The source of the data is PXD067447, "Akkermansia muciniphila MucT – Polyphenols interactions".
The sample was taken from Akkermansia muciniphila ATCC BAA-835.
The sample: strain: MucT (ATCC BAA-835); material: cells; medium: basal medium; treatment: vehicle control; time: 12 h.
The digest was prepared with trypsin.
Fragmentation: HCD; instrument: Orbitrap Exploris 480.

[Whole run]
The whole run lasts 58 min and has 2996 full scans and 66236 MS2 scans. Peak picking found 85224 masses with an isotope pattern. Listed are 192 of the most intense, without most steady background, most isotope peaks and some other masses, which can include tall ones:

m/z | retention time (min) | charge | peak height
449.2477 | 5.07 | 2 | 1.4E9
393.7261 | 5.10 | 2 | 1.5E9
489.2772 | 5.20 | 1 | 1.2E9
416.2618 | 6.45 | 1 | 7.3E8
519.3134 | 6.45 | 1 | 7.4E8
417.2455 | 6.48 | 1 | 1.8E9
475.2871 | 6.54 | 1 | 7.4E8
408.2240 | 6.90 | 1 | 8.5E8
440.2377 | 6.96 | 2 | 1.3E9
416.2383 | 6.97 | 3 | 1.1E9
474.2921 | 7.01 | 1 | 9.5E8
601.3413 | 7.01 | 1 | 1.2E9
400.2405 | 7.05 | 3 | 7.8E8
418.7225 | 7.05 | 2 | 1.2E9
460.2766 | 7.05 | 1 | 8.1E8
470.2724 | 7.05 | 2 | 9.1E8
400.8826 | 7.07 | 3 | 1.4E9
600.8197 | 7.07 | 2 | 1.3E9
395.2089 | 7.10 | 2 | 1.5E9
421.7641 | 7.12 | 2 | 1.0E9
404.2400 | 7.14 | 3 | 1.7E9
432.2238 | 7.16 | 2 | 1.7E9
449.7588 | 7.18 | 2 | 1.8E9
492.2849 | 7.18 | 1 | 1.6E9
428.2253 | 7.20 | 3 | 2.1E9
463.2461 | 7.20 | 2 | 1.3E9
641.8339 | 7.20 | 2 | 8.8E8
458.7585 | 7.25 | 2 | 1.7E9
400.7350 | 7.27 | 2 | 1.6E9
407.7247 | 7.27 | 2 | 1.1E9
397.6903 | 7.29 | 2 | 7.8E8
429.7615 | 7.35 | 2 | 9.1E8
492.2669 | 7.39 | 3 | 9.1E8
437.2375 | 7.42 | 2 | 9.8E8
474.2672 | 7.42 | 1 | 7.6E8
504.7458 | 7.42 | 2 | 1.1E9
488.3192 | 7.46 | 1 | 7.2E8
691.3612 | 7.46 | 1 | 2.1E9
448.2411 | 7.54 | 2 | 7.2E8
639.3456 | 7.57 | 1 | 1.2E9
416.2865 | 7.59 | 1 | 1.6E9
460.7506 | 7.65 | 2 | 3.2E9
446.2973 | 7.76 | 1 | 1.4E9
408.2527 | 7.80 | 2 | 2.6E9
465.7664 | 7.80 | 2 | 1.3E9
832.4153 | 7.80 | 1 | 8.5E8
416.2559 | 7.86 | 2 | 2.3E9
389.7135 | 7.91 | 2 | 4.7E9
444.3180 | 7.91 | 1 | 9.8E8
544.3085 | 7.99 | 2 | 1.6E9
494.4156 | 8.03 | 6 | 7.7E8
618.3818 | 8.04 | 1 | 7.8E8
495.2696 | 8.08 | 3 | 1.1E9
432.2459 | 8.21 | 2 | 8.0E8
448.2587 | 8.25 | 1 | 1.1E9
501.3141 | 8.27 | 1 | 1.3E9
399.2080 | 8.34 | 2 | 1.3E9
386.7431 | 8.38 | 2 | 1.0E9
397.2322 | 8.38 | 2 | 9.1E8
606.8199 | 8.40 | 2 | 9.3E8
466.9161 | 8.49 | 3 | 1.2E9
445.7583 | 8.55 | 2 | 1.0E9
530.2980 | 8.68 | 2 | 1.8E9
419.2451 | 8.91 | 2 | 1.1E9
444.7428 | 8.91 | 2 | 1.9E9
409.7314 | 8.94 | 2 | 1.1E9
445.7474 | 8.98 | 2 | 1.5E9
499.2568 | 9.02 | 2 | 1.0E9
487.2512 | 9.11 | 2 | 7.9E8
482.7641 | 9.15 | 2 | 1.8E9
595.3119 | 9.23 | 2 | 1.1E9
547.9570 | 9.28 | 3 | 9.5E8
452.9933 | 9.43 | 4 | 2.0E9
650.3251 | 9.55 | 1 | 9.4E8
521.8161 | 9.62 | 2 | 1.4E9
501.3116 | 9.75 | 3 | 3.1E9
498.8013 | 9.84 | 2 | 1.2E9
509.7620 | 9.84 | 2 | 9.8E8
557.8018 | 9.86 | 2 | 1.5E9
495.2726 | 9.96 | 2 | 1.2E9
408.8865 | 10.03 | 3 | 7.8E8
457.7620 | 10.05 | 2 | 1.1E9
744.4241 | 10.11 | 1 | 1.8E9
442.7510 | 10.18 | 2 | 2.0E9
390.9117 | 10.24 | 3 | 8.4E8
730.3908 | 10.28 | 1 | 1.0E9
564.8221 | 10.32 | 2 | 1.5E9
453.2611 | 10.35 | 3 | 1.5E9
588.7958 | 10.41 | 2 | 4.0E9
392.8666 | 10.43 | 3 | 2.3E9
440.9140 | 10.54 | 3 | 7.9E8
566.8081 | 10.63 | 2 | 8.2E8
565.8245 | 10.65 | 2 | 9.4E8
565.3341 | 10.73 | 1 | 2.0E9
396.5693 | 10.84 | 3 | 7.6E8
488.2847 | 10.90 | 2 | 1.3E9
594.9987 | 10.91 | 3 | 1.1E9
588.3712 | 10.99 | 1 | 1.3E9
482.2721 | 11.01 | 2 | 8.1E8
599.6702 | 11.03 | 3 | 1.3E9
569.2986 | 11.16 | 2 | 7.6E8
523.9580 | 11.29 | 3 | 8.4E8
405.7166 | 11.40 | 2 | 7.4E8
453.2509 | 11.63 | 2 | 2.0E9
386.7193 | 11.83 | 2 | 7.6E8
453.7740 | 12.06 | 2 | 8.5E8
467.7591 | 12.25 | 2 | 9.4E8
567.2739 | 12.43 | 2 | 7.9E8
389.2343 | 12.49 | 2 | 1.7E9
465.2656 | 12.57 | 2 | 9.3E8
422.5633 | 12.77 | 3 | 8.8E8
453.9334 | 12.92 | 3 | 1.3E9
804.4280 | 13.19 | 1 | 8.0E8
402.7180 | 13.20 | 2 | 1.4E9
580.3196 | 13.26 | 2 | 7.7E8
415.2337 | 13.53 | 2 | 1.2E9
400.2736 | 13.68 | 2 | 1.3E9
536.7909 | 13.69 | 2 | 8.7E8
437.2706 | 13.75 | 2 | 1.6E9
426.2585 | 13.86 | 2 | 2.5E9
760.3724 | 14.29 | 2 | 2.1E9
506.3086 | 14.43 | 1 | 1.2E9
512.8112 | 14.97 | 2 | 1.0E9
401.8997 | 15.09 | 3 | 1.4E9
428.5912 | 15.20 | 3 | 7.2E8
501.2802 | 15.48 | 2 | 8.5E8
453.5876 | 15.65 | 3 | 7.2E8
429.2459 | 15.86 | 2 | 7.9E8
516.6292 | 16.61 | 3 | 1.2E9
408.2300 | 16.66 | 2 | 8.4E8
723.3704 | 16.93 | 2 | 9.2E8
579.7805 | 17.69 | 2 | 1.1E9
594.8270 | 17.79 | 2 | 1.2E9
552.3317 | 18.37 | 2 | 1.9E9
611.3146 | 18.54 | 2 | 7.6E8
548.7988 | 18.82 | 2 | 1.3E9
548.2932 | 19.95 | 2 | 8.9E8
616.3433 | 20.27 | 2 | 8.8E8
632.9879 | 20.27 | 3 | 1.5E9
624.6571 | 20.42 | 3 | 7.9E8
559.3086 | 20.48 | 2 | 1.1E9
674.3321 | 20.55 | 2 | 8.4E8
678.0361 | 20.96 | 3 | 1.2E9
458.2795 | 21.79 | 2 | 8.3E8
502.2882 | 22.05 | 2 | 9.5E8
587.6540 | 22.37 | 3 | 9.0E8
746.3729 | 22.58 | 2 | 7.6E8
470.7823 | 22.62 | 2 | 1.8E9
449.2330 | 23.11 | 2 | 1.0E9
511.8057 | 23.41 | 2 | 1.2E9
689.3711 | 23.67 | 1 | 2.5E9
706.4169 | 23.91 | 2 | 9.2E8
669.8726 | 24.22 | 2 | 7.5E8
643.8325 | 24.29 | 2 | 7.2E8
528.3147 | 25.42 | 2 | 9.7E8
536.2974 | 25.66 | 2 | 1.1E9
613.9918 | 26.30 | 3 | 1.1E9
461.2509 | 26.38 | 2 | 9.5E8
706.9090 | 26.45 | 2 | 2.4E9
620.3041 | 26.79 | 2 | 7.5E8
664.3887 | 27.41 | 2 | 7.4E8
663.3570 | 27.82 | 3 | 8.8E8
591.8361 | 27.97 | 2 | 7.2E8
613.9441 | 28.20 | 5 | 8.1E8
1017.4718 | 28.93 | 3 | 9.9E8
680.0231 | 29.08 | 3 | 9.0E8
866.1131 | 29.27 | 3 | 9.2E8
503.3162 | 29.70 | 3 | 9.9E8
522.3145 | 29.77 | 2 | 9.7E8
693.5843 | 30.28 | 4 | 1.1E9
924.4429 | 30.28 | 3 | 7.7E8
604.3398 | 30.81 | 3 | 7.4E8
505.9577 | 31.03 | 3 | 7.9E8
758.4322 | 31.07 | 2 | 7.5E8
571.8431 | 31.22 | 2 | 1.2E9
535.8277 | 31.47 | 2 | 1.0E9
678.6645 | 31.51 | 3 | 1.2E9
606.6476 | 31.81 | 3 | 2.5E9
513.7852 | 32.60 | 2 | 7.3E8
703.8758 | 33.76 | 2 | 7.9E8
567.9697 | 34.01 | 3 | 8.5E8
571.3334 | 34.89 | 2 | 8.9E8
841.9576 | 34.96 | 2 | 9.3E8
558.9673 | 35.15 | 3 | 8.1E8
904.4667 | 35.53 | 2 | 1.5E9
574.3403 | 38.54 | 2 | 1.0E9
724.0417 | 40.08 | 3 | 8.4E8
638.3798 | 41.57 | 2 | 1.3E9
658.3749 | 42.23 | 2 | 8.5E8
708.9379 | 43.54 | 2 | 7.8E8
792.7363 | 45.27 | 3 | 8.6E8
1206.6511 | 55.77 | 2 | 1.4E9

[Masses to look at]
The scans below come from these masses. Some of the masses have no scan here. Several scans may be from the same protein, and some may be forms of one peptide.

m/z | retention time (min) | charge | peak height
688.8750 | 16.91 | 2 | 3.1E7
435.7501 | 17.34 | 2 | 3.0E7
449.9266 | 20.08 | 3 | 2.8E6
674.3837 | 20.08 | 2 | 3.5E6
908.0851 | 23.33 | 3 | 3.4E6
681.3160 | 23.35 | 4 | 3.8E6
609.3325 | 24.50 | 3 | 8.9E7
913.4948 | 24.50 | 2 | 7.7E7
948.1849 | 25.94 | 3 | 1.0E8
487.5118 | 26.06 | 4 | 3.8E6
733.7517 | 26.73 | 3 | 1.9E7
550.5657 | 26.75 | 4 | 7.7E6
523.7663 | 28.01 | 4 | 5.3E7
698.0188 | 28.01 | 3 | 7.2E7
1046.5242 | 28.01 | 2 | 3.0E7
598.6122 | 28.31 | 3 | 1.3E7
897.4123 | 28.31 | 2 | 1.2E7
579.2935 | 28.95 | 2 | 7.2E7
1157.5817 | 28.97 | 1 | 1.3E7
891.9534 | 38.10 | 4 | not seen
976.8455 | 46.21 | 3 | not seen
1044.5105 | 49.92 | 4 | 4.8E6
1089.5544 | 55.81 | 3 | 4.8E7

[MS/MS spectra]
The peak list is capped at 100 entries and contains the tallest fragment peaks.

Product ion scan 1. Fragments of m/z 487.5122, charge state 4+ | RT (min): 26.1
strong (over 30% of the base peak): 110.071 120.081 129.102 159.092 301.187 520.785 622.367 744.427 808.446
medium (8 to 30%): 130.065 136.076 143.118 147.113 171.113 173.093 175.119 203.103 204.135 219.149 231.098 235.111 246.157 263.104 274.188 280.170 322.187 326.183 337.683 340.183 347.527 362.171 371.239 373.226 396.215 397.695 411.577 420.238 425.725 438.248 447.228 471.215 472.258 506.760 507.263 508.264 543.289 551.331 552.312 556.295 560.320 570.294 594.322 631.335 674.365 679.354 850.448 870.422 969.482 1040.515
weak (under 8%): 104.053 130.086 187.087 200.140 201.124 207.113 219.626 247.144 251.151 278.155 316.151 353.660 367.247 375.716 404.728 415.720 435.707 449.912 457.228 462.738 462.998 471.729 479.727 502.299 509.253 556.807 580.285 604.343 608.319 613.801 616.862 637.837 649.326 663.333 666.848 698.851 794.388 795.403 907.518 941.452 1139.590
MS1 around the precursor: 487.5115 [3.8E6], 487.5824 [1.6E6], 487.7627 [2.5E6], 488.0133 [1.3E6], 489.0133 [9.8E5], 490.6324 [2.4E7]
Candidate peptides:
#1 VAKENHVDFVWAIHPGK - 0.99
Source protein: Hyalurononglucosaminidase (Amuc_0052, B2ULA9)
Peak annotations: Imm-H at 110.071 | Imm-F at 120.081 | y1-18 at 129.102 | y1-17 at 130.086 | a2 at 143.118 | y1 at 147.113 | Imm-W at 159.092 | b2 at 171.113 | AK internal at 200.140 | y2 at 204.135 | FV-28 internal at 219.149 | y4^2 at 219.626 | FV internal at 247.144 | IH internal at 251.151 | DF internal at 263.104 | y3 at 301.187 | AIH internal at 322.187 | b6^2 at 340.183 | VDF internal at 362.171 | y7-17^2 at 396.215 | y7^2 at 404.728 | y4-18 at 420.238 | y4 at 438.248 | b8^2 at 447.228 | y13^3 at 507.263 | WAIH internal at 508.264 | y5 at 551.331 | b10^2 at 570.294 | y6 at 622.367 | b11^2 at 663.333 | b6 at 679.354 | b12^2 at 698.851 | y7 at 808.446 | y8 at 907.518 | b9 at 1040.515 | b10 at 1139.590

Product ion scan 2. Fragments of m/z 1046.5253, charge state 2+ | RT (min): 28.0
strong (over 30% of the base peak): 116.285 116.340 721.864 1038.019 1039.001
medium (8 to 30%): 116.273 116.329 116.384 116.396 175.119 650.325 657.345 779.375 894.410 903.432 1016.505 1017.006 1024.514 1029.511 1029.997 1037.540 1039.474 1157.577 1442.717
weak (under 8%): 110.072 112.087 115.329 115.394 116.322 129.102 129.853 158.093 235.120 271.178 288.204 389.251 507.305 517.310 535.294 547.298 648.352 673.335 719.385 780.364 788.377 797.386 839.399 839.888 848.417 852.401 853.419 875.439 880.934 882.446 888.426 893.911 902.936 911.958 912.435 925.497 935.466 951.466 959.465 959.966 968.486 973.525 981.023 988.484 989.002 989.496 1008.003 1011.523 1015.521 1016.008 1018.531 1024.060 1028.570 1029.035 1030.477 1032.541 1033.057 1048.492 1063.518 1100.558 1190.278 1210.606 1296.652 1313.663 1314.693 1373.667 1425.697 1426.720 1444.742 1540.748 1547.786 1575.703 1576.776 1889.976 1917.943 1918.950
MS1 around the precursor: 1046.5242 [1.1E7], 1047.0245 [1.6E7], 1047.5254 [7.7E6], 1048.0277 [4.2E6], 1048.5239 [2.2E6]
Candidate peptides:
#1 VGIGAHDERGAFYAMQTLR - 0.99
Source protein: Hyalurononglucosaminidase (Amuc_0052, B2ULA9)
Peak annotations: Imm-H at 110.072 | Imm-R-17 at 112.087 | a2 at 129.102 | y1-17 at 158.093 | y1 at 175.119 | y2-17 at 271.178 | y2 at 288.204 | y3 at 389.251 | a6 at 507.305 | y4 at 517.310 | b6 at 535.294 | y5 at 648.352 | b7 at 650.325 | y11^2 at 657.345 | y6 at 719.385 | y12^2 at 721.864 | b8 at 779.375 | b15^2 at 788.377 | y14-17^2 at 839.399 | b16^2 at 852.401 | y7 at 882.446 | b17-18^2 at 893.911 | b17-17^2 at 894.410 | b17^2 at 902.936 | y16-17^2 at 903.432 | b9 at 935.466 | b18^2 at 959.465 | y17-17^2 at 959.966 | y17^2 at 968.486 | y18-17^2 at 988.484 | y8-18 at 1011.523 | y8 at 1029.511 | p-17^2 at 1038.019 | b11 at 1063.518 | y9 at 1100.558 | y10 at 1157.577 | b12 at 1210.606 | y11-17 at 1296.652 | y11 at 1313.663 | b13 at 1373.667 | y12-17 at 1425.697 | y12 at 1442.717 | y13-17 at 1540.748 | b18 at 1917.943 | y17-17 at 1918.950

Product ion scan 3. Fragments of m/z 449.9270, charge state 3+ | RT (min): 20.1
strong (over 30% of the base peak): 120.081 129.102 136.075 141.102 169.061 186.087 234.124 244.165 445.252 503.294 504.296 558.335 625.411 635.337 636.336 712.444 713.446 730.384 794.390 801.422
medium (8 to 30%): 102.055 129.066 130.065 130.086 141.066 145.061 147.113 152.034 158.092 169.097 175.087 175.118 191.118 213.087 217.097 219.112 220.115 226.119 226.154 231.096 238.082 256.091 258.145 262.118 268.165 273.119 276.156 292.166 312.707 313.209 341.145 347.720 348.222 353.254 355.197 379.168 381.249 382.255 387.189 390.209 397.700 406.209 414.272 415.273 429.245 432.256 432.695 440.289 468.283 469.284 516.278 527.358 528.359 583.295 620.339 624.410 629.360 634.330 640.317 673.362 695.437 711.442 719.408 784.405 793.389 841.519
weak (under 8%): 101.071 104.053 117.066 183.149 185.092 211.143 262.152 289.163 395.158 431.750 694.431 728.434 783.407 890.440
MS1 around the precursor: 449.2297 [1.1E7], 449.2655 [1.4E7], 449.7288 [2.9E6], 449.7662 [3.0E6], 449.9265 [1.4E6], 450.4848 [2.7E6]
Candidate peptides:
#1 SGAYKLVISPQGK - 0.90
Source protein: Hyalurononglucosaminidase (Amuc_0052, B2ULA9)
Peak annotations: Imm-Q at 101.071 | a2 at 117.066 | y1-18 at 129.102 | y1-17 at 130.086 | Imm-Y at 136.075 | b2 at 145.061 | y1 at 147.113 | y4 at 429.245 | y5 at 516.278 | b6 at 620.339 | y6 at 629.360 | b7 at 719.408 | y7 at 728.434 | y8 at 841.519
Likely co-fragmented peptide: GQSPLGLPK (2+, m/z 448.76): b2 at 186.087 | y2 at 244.165 | b3 at 273.119 | y4 at 414.272 | y5 at 527.358 | y6 at 624.410 | y7 at 711.442

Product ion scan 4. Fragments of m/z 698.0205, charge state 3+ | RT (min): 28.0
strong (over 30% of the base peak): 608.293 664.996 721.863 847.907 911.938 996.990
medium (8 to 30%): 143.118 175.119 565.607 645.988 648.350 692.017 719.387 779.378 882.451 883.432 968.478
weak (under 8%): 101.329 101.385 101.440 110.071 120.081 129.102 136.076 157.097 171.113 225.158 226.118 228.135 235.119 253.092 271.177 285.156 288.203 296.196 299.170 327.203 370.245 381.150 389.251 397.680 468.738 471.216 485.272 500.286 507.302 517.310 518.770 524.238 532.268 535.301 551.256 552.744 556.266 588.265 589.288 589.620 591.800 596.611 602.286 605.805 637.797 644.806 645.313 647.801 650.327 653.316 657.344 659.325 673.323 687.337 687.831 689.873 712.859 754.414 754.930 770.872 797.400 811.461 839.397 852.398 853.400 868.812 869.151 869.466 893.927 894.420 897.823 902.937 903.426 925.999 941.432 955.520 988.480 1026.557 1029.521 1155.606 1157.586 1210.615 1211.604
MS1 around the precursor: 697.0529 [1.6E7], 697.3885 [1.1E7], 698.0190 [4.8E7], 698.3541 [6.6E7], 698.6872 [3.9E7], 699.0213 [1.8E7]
Same neutral mass as scan 2, in a different charge state and at about the same time. Shared peaks include scan 2's y5, y6, y7, y8, y10, y11^2, y12^2 and y17^2.
Candidate peptides:
#1 VGIGAHDERGAFYAMQTLR - 0.99
Source protein: Hyalurononglucosaminidase (Amuc_0052, B2ULA9)
Peak annotations: Imm-H at 110.071 | Imm-F at 120.081 | a2 at 129.102 | Imm-Y at 136.076 | GI-28 internal at 143.118 | b2 at 157.097 | GI internal at 171.113 | y1 at 175.119 | GIG internal at 228.135 | HD internal at 253.092 | y2-17 at 271.177 | y2 at 288.203 | GIGA internal at 299.170 | b4 at 327.203 | GAHD internal at 381.150 | y3 at 389.251 | y4-17 at 500.286 | a6 at 507.302 | y4 at 517.310 | b11^2 at 532.268 | b6 at 535.301 | b12^2 at 605.805 | y16^3 at 608.293 | y17^3 at 645.988 | y5 at 648.350 | b7 at 650.327 | y11^2 at 657.344 | y18^3 at 664.996 | b13^2 at 687.337 | p-18^3 at 692.017 | y12-18^2 at 712.859 | y6 at 719.387 | y12^2 at 721.863 | y13-17^2 at 770.872 | y14-17^2 at 839.397 | y14^2 at 847.907 | b16^2 at 852.398 | y7 at 882.451 | y15^2 at 883.432 | b17-18^2 at 893.927 | b17-17^2 at 894.420 | y16-17^2 at 903.426 | y16^2 at 911.938 | y17^2 at 968.478 | y18-17^2 at 988.480 | y18^2 at 996.990 | y8 at 1029.521 | y10 at 1157.586

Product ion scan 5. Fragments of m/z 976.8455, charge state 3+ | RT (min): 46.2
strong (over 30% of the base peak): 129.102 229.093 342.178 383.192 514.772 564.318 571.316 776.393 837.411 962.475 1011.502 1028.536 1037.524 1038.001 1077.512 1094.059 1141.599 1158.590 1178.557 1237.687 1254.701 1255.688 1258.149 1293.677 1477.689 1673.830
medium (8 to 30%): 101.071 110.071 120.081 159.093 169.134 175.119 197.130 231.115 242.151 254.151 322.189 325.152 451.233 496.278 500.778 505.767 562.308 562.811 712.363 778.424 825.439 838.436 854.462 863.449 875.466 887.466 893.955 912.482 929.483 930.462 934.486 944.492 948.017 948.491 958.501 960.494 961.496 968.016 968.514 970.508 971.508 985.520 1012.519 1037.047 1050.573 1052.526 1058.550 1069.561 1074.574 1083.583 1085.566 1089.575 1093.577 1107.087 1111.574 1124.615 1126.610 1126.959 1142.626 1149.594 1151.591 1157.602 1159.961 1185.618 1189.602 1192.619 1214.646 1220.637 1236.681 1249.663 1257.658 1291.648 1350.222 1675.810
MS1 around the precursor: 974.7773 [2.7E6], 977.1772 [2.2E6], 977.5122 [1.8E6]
Candidate peptides:
#1 QLGTKTGGEGVILPVGEITDWPDIEFR at M+1 - 0.99
Source protein: Hyalurononglucosaminidase (Amuc_0052, B2ULA9)
Peak annotations: a1 at 101.071 | Imm-F at 120.081 | Imm-W at 159.093 | PV-28 internal at 169.134 | y1 at 175.119 | PV internal at 197.130 | b2 at 242.151 | PVG internal at 254.151 | y2 at 322.189 | b4-17 at 383.192 | y3 at 451.233 | PVGEI internal at 496.278 | b11-18^2 at 505.767 | b11^2 at 514.772 | b12-18^2 at 562.308 | b12-17^2 at 562.811 | y4 at 564.318 | b12^2 at 571.316 | y6 at 776.393 | y14^2 at 837.411 | y15^2 at 893.955 | b10 at 929.483 | y7 at 962.475 | p-18^3 at 970.508 | b11-17 at 1011.502 | b11 at 1028.536 | y8 at 1077.512 | b12-17 at 1124.615 | b12 at 1141.599 | y9 at 1178.557 | b13-18 at 1236.681 | b13-17 at 1237.687 | b13 at 1254.701 | y10 at 1291.648 | y12 at 1477.689 | y14 at 1673.830

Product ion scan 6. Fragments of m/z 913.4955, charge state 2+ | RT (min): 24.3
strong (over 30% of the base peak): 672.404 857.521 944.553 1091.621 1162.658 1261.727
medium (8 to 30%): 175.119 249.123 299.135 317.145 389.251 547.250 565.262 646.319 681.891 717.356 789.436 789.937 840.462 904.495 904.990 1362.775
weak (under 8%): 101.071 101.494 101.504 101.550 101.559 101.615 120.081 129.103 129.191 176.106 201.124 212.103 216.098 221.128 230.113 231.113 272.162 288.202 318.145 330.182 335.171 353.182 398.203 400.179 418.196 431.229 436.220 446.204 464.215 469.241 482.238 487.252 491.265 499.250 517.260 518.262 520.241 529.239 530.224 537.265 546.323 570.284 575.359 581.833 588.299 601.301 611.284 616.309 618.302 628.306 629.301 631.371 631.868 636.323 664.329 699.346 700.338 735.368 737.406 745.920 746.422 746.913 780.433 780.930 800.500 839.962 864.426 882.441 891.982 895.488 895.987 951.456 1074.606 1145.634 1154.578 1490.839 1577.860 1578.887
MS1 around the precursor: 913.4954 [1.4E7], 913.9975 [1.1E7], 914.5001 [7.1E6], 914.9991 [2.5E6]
Candidate peptides:
#1 FTSQTVAFSGKPSVTIR - 0.99
Source protein: Hyalurononglucosaminidase (Amuc_0052, B2ULA9)
Peak annotations: Imm-Q at 101.071 | Imm-F at 120.081 | y1 at 175.119 | TV internal at 201.124 | QT-18 internal at 212.103 | SQ internal at 216.098 | a2 at 221.128 | QT internal at 230.113 | b2-18 at 231.113 | b2 at 249.123 | TVA internal at 272.162 | y2 at 288.202 | TSQ-18 internal at 299.135 | TSQ internal at 317.145 | b3-18 at 318.145 | y3 at 389.251 | TSQT internal at 418.196 | a4 at 436.220 | b4-18 at 446.204 | b4 at 464.215 | a5 at 537.265 | b5-18 at 547.250 | b5 at 565.262 | y11^2 at 581.833 | y12^2 at 631.371 | y12^2 M+1 at 631.868 | b6-18 at 646.319 | b6 at 664.329 | y6 at 672.404 | y13^2 at 681.891 | b7-18 at 717.356 | b7 at 735.368 | y14-17^2 at 737.406 | y14^2 at 745.920 | y14^2 M+1 at 746.422 | y15-18^2 at 780.433 | y15-17^2 at 780.930 | y15^2 at 789.436 | y15^2 M+1 at 789.937 | y7 at 800.500 | y16^2 at 839.962 | y16^2 M+1 at 840.462 | y8 at 857.521 | b8-18 at 864.426 | b8 at 882.441 | p-18^2 at 904.495 | p-18^2 M+1 at 904.990 | y9 at 944.553 | b9-18 at 951.456 | y10 at 1091.621 | y11-17 at 1145.634 | b11 at 1154.578 | y11 at 1162.658 | y12 at 1261.727 | y13 at 1362.775 | y14 at 1490.839 | y15 at 1577.860

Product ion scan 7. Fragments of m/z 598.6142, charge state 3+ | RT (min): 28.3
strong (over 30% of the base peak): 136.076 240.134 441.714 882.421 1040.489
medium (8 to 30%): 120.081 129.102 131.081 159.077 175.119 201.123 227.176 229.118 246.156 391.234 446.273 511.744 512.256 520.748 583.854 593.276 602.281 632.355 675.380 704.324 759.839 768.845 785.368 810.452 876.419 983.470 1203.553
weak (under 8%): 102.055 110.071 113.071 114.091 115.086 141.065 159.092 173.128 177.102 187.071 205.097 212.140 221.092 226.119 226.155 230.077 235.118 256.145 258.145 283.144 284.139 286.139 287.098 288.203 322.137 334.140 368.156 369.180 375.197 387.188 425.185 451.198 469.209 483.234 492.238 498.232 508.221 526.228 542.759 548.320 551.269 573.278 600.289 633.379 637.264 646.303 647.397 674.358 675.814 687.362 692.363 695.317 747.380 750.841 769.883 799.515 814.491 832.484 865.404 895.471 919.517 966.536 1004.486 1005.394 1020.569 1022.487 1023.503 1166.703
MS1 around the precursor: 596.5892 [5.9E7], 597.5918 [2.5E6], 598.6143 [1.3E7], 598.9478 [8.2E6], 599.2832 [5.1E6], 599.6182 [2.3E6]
Candidate peptides:
#1 GTVEGFYGTPWSHEAR - 0.99
Source protein: Hyalurononglucosaminidase (Amuc_0052, B2ULA9)
Peak annotations: Imm-E at 102.055 | Imm-H at 110.071 | Imm-F at 120.081 | a2 at 131.081 | Imm-Y at 136.076 | b2-18 at 141.065 | b2 at 159.077 | Imm-W at 159.092 | TV-28 internal at 173.128 | y1 at 175.119 | GF-28 internal at 177.102 | EG internal at 187.071 | TV internal at 201.123 | GF internal at 205.097 | YG internal at 221.092 | VE internal at 229.118 | b3-18 at 240.134 | y2 at 246.156 | PW-28 internal at 256.145 | b3 at 258.145 | PW internal at 284.139 | VEG internal at 286.139 | YGT internal at 322.137 | EGF internal at 334.140 | b4-18 at 369.180 | y3 at 375.197 | b4 at 387.188 | GFYG internal at 425.185 | y7^2 at 441.714 | FYGT internal at 469.209 | y8-18^2 at 483.234 | y8^2 at 492.238 | y9-18^2 at 511.744 | y4 at 512.256 | y9^2 at 520.748 | y10-18^2 at 593.276 | y10^2 at 602.281 | y11^2 at 675.814 | y12-18^2 at 695.317 | y12^2 at 704.324 | y13-18^2 at 759.839 | y13^2 at 768.845 | y6 at 785.368 | y7 at 882.421 | y8 at 983.470 | y9-18 at 1022.487 | y9 at 1040.489 | y10 at 1203.553
Likely co-fragmented peptide: DKVFTTPQEDWAISR (3+, m/z 598.30): y4 at 446.273 | y5 at 632.355 | b6 at 692.363 | y6 at 747.380 | y7 at 876.419

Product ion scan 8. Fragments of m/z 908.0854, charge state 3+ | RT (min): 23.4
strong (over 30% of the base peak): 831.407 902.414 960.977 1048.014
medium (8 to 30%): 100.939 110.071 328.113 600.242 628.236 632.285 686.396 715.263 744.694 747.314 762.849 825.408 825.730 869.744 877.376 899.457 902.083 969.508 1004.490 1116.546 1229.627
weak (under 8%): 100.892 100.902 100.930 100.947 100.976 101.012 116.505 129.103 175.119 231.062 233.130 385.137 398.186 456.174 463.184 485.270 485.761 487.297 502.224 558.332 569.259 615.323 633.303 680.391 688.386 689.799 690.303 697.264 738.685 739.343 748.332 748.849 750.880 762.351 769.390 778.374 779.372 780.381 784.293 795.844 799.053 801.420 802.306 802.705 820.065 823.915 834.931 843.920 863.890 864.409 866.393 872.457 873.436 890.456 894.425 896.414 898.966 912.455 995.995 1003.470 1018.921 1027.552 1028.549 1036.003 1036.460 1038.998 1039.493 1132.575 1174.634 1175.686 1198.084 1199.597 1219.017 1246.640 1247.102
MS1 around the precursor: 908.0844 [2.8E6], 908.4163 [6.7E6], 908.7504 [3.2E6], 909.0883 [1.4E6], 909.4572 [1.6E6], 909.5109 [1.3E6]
Candidate peptides:
#1 DDPYHSSPHWRDPYPADQAAQIR - 0.99
Source protein: Hyalurononglucosaminidase (Amuc_0052, B2ULA9)
Peak annotations: Imm-H at 110.071 | y1 at 175.119 | b2 at 231.062 | b3 at 328.113 | y4 at 487.297 | y5 at 558.332 | a5 at 600.242 | y11^2 at 615.323 | b5 at 628.236 | y6 at 686.396 | b11^2 at 689.799 | b11^2 M+1 at 690.303 | b6-18 at 697.264 | b6 at 715.263 | b12^2 at 747.314 | y13^2 at 750.880 | b7-18 at 784.293 | b13^2 at 795.844 | y20^3 at 799.053 | y7 at 801.420 | b7 at 802.306 | y14^2 at 843.920 | y22^3 at 869.744 | y8 at 872.457 | b14^2 at 877.376 | p-18^3 at 902.083 | p-17^3 at 902.414 | y15^2 at 912.455 | y16^2 at 960.977 | y9 at 969.508 | y17-17^2 at 995.995 | y17^2 at 1004.490 | b17^2 at 1018.921 | y18-18^2 at 1038.998 | y18-17^2 at 1039.493 | y18^2 at 1048.014 | y19^2 at 1116.546 | y10 at 1132.575 | y20^2 at 1198.084 | y11 at 1229.627

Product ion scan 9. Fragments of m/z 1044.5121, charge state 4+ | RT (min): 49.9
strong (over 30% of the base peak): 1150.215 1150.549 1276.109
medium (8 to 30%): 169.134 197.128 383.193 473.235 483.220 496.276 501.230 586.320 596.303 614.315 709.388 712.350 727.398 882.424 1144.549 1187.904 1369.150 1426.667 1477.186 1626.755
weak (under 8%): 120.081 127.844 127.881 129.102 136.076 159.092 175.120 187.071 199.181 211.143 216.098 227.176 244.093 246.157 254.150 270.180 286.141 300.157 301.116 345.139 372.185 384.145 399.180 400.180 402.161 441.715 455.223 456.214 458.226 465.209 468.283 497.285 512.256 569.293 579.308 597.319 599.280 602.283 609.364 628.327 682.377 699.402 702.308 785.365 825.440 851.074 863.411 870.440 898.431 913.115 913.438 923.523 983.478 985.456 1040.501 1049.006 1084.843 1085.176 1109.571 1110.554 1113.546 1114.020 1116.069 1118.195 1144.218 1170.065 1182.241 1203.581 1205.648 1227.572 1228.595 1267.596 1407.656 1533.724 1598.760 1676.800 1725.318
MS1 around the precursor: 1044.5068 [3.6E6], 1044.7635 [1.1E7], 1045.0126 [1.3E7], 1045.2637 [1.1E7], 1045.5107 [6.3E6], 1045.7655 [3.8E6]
Relative to scan 7, this peptide measures about 2381.20 Da heavier. Shared peaks include that scan's y2, y4, y6, y7, y7^2, y8, y9 and y10^2.
Candidate peptides:
#1 TGGEGVILPVGEITDWPDIEFRGTVEGFYGTPWSHEAR - 0.99
Source protein: Hyalurononglucosaminidase (Amuc_0052, B2ULA9)
Peak annotations: Imm-F at 120.081 | Imm-Y at 136.076 | Imm-W at 159.092 | PV-28 internal at 169.134 | y1 at 175.120 | GE internal at 187.071 | PV internal at 197.128 | IL-28 internal at 199.181 | LP internal at 211.143 | b3 at 216.098 | IL internal at 227.176 | GGE internal at 244.093 | y2 at 246.157 | PVG internal at 254.150 | GVI internal at 270.180 | EGV internal at 286.141 | GEI internal at 300.157 | GGEG internal at 301.116 | b4 at 345.139 | PVGE internal at 383.193 | b5-18 at 384.145 | b5 at 402.161 | y7^2 at 441.715 | a6 at 473.235 | b6-18 at 483.220 | PVGEI internal at 496.276 | b6 at 501.230 | y4 at 512.256 | a7 at 586.320 | b7-18 at 596.303 | y5 at 599.280 | y10^2 at 602.283 | b7 at 614.315 | a8 at 699.402 | b8-18 at 709.388 | b8 at 727.398 | y6 at 785.365 | y22^3 at 851.074 | y7 at 882.424 | y23^3 at 913.115 | b10 at 923.523 | y8 at 983.478 | y9 at 1040.501 | y18^2 at 1049.006 | y28^3 at 1084.843 | y28^3 M+1 at 1085.176 | b12 at 1109.571 | y30^3 at 1150.215 | y30^3 M+1 at 1150.549 | y20^2 at 1170.065 | y31^3 at 1187.904 | y21^2 at 1227.572 | b35^3 at 1267.596 | y22^2 at 1276.109 | y23^2 at 1369.150 | y12 at 1407.656 | y24^2 at 1426.667 | y25^2 at 1477.186 | y26^2 at 1533.724 | y28^2 at 1626.755

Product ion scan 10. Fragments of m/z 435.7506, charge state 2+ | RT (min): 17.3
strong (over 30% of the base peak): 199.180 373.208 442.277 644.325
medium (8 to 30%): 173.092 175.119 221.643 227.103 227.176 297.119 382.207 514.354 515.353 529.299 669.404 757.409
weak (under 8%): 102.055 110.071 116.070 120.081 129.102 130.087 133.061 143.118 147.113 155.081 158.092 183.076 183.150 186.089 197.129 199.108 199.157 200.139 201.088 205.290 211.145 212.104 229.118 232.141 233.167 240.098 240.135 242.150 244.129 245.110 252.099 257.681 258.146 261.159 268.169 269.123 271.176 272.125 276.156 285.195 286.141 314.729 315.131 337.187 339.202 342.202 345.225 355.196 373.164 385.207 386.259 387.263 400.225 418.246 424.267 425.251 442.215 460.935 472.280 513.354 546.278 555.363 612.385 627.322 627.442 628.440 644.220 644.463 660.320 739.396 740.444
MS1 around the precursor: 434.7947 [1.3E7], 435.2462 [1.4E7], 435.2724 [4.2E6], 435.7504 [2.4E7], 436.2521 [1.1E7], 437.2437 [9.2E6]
Candidate peptides:
#1 LLDGVPEK - 0.99
Source protein: Hyalurononglucosaminidase (Amuc_0052, B2ULA9)
Peak annotations: Imm-E at 102.055 | y1-18 at 129.102 | y1-17 at 130.087 | y1 at 147.113 | VP internal at 197.129 | PE-28 internal at 199.108 | a2 at 199.180 | PE internal at 227.103 | b2 at 227.176 | LD internal at 229.118 | y2-18 at 258.146 | DGV internal at 272.125 | y2 at 276.156 | LDG internal at 286.141 | b3 at 342.202 | y3-18 at 355.196 | y3 at 373.208 | LDGV internal at 385.207 | y4 at 472.280 | y5 at 529.299 | y6 at 644.325 | y7-18 at 739.396 | y7 at 757.409

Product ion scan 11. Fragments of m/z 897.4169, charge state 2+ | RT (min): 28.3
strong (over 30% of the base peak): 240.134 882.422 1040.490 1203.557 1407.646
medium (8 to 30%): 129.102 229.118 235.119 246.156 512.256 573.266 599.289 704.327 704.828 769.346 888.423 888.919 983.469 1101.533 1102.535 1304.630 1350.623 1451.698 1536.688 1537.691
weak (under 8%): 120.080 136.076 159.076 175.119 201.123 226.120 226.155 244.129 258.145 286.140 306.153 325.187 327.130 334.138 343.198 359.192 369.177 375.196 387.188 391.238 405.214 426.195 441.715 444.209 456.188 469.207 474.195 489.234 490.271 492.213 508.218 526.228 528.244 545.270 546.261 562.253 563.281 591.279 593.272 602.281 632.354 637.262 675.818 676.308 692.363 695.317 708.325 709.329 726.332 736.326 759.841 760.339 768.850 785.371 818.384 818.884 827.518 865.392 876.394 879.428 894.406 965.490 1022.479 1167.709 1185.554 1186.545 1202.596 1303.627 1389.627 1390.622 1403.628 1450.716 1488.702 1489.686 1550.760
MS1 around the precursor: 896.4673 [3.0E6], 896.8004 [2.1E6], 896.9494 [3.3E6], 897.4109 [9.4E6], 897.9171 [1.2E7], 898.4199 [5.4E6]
The same neutral mass as scan 7, in a different charge state and at about the same time. Recurring here: scan 7's y7, y8, y9, y10, y10^2, y11^2, y12^2 and y13^2.
Candidate peptides:
#1 GTVEGFYGTPWSHEAR - 0.99
Source protein: Hyalurononglucosaminidase (Amuc_0052, B2ULA9)
Peak annotations: Imm-F at 120.080 | Imm-Y at 136.076 | b2 at 159.076 | y1 at 175.119 | TV internal at 201.123 | VE internal at 229.118 | b3-18 at 240.134 | y2 at 246.156 | b3 at 258.145 | VEG internal at 286.140 | EGF internal at 334.138 | a4 at 359.192 | b4-18 at 369.177 | y3 at 375.196 | b4 at 387.188 | b5-18 at 426.195 | b5 at 444.209 | FYGT internal at 469.207 | y4 at 512.256 | a6 at 563.281 | b6-18 at 573.266 | b6 at 591.279 | y10-18^2 at 593.272 | y5 at 599.289 | y10^2 at 602.281 | y11^2 at 675.818 | y12-18^2 at 695.317 | y12^2 at 704.327 | y12^2 M+1 at 704.828 | b7-18 at 736.326 | y13-18^2 at 759.841 | y13-17^2 at 760.339 | y13^2 at 768.850 | y13^2 M+1 at 769.346 | y6 at 785.371 | y14^2 at 818.384 | y14^2 M+1 at 818.884 | y7-17 at 865.392 | y7 at 882.422 | b9-18 at 894.406 | y8 at 983.469 | y9-18 at 1022.479 | y9 at 1040.490 | y10-18 at 1185.554 | y10 at 1203.557 | y11 at 1350.623 | y12-18 at 1389.627 | y12-17 at 1390.622 | y12 at 1407.646 | y13 at 1536.688 | y13 M+1 at 1537.691
Likely co-fragmented peptide: DKVFTTPQEDWAISR (2+, m/z 896.95): b2 at 244.129 | b3 at 343.198 | y5 at 632.354 | b6 at 692.363 | y9 at 1101.533 | y11 at 1303.627

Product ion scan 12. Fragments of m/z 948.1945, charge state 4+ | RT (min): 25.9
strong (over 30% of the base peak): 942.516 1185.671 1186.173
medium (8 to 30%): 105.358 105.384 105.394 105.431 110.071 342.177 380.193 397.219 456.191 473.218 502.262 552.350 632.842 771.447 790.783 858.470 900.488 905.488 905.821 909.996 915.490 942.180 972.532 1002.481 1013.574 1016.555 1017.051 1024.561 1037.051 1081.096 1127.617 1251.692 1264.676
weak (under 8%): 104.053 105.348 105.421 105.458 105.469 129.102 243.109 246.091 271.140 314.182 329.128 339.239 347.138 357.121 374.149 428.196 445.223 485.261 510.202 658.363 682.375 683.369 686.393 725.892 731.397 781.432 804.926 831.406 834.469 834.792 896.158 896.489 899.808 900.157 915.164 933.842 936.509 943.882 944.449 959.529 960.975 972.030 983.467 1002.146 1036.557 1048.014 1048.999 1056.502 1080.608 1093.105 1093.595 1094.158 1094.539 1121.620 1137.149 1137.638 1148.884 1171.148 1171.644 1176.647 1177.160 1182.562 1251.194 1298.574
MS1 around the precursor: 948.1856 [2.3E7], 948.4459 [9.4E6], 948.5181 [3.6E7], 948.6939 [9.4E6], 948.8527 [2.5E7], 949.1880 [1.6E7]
Relative to scan 8, this peptide measures about 1067.51 Da heavier. Shared peaks include that scan's y6, y16^2 and y18^2. Shifted by that mass: that scan's b2 to 1298.574 (b11 here).
Candidate peptides:
#1 MNTYIYGPKDDPYHSSPHWRDPYPADQAAQIR - 0.90
Source protein: Hyalurononglucosaminidase (Amuc_0052, B2ULA9)
Peak annotations: Imm-M at 104.053 | Imm-H at 110.071 | b2 at 246.091 | b3-18 at 329.128 | b3 at 347.138 | y9^2 at 485.261 | b4 at 510.202 | y6 at 686.393 | y21^3 at 831.406 | y16^2 at 960.975 | y26^3 at 1002.146 | y26^3 M+1 at 1002.481 | y18^2 at 1048.014 | y27^3 at 1056.502 | b11 at 1298.574
Likely co-fragmented peptide: VGNAMPLKNVPLGTSVHNIEIRPGSGGK (3+, m/z 948.19): b3 at 271.140 | b4 at 342.177 | b5 at 473.218 | y6 at 502.262 | y7 at 658.363 | y8 at 771.447 | y9 at 900.488 | y10 at 1013.574 | b10 at 1024.561 | b11 at 1121.620 | y11 at 1127.617 | y12 at 1264.676

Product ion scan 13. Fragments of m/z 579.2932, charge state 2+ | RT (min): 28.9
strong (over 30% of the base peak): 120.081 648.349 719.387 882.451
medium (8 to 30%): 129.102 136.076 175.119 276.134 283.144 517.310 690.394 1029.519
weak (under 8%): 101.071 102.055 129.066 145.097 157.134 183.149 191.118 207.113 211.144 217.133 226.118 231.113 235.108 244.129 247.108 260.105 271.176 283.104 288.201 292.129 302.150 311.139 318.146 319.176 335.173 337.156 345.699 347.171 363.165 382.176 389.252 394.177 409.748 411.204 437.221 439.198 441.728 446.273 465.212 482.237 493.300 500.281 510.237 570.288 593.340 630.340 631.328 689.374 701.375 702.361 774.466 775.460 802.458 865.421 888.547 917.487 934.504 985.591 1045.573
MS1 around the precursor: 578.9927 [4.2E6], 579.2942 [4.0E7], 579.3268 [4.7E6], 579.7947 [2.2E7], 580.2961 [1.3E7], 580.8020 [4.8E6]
Against scan 2, this peptide measures about 934.46 Da lighter. Shared peaks include scan 2's y1, y2, y3, y4, y5, y6, y7 and y8. Moved by the same mass: that scan's b12 to 276.134 (b3 here), b13 to 439.198 (b4 here).
Candidate peptides:
#1 GAFYAMQTLR - 0.99
Source protein: Hyalurononglucosaminidase (Amuc_0052, B2ULA9)
Peak annotations: a2 at 101.071 | Imm-F at 120.081 | b2 at 129.066 | Imm-Y at 136.076 | y1 at 175.119 | YA-28 internal at 207.113 | YA internal at 235.108 | MQ internal at 260.105 | y2-17 at 271.176 | b3 at 276.134 | FY-28 internal at 283.144 | y2 at 288.201 | FY internal at 311.139 | AFY internal at 382.176 | y3 at 389.252 | a4 at 411.204 | b4 at 439.198 | y7^2 at 441.728 | a5 at 482.237 | y4-17 at 500.281 | b5 at 510.237 | y4 at 517.310 | p-18^2 at 570.288 | y5-18 at 630.340 | y5-17 at 631.328 | y5 at 648.349 | y6-18 at 701.375 | y6-17 at 702.361 | y6 at 719.387 | y7-17 at 865.421 | y7 at 882.451 | y8 at 1029.519

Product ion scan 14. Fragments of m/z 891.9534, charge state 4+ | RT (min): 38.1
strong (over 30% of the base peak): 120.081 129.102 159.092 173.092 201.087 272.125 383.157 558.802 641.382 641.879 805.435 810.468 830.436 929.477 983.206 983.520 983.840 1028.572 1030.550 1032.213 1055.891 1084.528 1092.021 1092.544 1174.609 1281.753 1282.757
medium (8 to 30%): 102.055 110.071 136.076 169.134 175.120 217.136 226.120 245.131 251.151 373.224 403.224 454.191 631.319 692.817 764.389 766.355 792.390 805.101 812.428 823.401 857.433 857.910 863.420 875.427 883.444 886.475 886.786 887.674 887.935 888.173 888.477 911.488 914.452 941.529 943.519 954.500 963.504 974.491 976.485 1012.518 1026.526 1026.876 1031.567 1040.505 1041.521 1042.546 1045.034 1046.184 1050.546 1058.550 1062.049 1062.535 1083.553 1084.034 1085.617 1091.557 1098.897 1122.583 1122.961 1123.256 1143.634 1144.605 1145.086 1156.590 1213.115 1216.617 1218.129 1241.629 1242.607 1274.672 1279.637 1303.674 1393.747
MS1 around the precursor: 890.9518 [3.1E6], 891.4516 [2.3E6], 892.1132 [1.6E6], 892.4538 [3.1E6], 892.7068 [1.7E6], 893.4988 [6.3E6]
Candidate peptides: not identified

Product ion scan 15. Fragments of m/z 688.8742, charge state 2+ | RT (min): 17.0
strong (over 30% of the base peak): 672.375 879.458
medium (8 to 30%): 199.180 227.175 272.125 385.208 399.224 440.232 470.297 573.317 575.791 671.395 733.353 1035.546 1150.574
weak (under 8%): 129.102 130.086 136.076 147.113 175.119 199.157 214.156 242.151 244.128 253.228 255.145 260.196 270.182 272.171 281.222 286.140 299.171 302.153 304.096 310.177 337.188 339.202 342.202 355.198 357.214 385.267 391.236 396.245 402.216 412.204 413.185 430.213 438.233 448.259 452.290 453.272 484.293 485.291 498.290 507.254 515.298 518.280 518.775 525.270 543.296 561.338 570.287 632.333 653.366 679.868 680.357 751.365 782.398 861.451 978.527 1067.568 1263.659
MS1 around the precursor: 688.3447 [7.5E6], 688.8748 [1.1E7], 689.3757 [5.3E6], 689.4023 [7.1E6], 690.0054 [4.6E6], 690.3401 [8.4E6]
Relative to scan 10, the neutral mass is about 506.25 Da heavier. The peaks in common include scan 10's b2, b3 and y1. Shifted by that mass: scan 10's y2 to 782.398 (y7 here), y3 to 879.458 (y8 here), y4 to 978.527 (y9 here), y5 to 1035.546 (y10 here), y6 to 1150.574 (y11 here).
Candidate peptides:
#1 LLDGVPEKSGAYK - 0.99
Source protein: Hyalurononglucosaminidase (Amuc_0052, B2ULA9)
Peak annotations: y1-18 at 129.102 | y1-17 at 130.086 | Imm-Y at 136.076 | y1 at 147.113 | a2 at 199.180 | b2 at 227.175 | DGV internal at 272.125 | LDG internal at 286.140 | y2 at 310.177 | PEK-18 internal at 337.188 | b3 at 342.202 | PEK internal at 355.198 | LDGV internal at 385.208 | b4 at 399.224 | y4 at 438.233 | y8^2 at 440.232 | a5 at 470.297 | b5 at 498.290 | y5-18 at 507.254 | y10^2 at 518.280 | y5 at 525.270 | PEKSGA internal at 570.287 | y11^2 at 575.791 | y12^2 at 632.333 | y6 at 653.366 | p-18^2 at 679.868 | p-17^2 at 680.357 | y7 at 782.398 | y8-18 at 861.451 | y8 at 879.458 | y9 at 978.527 | y10 at 1035.546 | b11 at 1067.568 | y11 at 1150.574 | y12 at 1263.659

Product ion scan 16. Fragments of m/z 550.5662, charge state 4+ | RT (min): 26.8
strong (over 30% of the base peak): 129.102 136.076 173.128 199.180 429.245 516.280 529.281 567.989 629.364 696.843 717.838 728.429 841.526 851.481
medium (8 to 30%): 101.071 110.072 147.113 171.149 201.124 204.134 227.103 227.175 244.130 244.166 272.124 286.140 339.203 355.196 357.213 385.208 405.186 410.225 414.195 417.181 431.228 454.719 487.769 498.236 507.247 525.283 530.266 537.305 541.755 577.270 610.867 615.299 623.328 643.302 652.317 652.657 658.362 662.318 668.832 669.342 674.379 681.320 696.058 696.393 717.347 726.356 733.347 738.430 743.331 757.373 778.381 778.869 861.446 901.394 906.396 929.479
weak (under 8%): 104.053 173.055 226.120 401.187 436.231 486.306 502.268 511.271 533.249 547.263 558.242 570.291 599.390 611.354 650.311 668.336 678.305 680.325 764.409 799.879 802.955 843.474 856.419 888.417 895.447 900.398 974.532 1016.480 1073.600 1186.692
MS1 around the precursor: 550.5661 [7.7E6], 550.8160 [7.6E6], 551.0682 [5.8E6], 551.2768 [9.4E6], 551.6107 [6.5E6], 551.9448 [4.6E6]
Against scan 15, this peptide measures about 822.50 Da heavier. Shared peaks include that scan's b2 and y1. Shifted by that mass, divided by the ion's charge: that scan's y8^2 to 851.481 (y16^2 here).
Candidate peptides:
#1 LLDGVPEKSGAYKLVISPQGK - 0.99
Source protein: Hyalurononglucosaminidase (Amuc_0052, B2ULA9)
Peak annotations: Imm-Q at 101.071 | y1-18 at 129.102 | Imm-Y at 136.076 | y1 at 147.113 | a2 at 199.180 | y2 at 204.134 | b2 at 227.175 | DGV internal at 272.124 | LDG internal at 286.140 | PEK internal at 355.196 | LDGV internal at 385.208 | y4 at 429.245 | y5 at 516.280 | b11-18^2 at 525.283 | y16^3 at 567.989 | PEKSGA internal at 570.291 | y6-18 at 611.354 | y6 at 629.364 | y19^3 at 658.362 | y13^2 at 674.379 | y20^3 at 696.058 | y20^3 M+1 at 696.393 | y7 at 728.429 | y14^2 at 738.430 | y15^2 at 802.955 | y8 at 841.526 | y16^2 at 851.481 | y11-17 at 1186.692
Likely co-fragmented peptide: SLQGLHQMPMPPMGK (3+, m/z 551.28): b2 at 201.124 | y5 at 529.281 | y7 at 757.373 | b7 at 764.409 | y8 at 888.417 | b8 at 895.447 | y9 at 1016.480

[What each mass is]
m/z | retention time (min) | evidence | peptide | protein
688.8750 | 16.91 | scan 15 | LLDGVPEKSGAYK | Hyalurononglucosaminidase (B2ULA9)
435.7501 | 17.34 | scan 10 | LLDGVPEK | Hyalurononglucosaminidase (B2ULA9)
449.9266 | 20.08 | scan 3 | SGAYKLVISPQGK | Hyalurononglucosaminidase (B2ULA9)
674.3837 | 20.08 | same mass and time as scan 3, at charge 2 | SGAYKLVISPQGK | Hyalurononglucosaminidase (B2ULA9)
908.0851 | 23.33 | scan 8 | DDPYHSSPHWRDPYPADQAAQIR | Hyalurononglucosaminidase (B2ULA9)
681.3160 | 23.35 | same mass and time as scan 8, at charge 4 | DDPYHSSPHWRDPYPADQAAQIR | Hyalurononglucosaminidase (B2ULA9)
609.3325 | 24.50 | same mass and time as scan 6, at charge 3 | FTSQTVAFSGKPSVTIR | Hyalurononglucosaminidase (B2ULA9)
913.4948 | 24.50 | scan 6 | FTSQTVAFSGKPSVTIR | Hyalurononglucosaminidase (B2ULA9)
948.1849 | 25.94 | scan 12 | MNTYIYGPKDDPYHSSPHWRDPYPADQAAQIR | Hyalurononglucosaminidase (B2ULA9)
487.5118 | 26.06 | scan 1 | VAKENHVDFVWAIHPGK | Hyalurononglucosaminidase (B2ULA9)
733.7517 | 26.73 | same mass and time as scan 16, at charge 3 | LLDGVPEKSGAYKLVISPQGK | Hyalurononglucosaminidase (B2ULA9)
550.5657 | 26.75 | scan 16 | LLDGVPEKSGAYKLVISPQGK | Hyalurononglucosaminidase (B2ULA9)
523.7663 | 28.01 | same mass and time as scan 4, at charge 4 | VGIGAHDERGAFYAMQTLR | Hyalurononglucosaminidase (B2ULA9)
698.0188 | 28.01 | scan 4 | VGIGAHDERGAFYAMQTLR | Hyalurononglucosaminidase (B2ULA9)
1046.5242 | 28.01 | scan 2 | VGIGAHDERGAFYAMQTLR | Hyalurononglucosaminidase (B2ULA9)
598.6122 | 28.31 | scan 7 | GTVEGFYGTPWSHEAR | Hyalurononglucosaminidase (B2ULA9)
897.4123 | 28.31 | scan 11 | GTVEGFYGTPWSHEAR | Hyalurononglucosaminidase (B2ULA9)
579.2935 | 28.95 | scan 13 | GAFYAMQTLR | Hyalurononglucosaminidase (B2ULA9)
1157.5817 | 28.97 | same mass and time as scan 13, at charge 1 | GAFYAMQTLR | Hyalurononglucosaminidase (B2ULA9)
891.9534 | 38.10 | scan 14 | unlabelled | -
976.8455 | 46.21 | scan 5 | QLGTKTGGEGVILPVGEITDWPDIEFR at M+1 | Hyalurononglucosaminidase (B2ULA9)
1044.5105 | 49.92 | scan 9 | TGGEGVILPVGEITDWPDIEFRGTVEGFYGTPWSHEAR | Hyalurononglucosaminidase (B2ULA9)
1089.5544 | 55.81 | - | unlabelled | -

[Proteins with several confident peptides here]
- Scans 1, 2, 3, 4, 5, 6, 7, 8, 9, 10, 11, 12, 13, 15 and 16: 13 peptides of Hyalurononglucosaminidase (Amuc_0052, B2ULA9). These scans cover residues 37-53, 62-144, 156-187 and 192-208 of its 953 residues.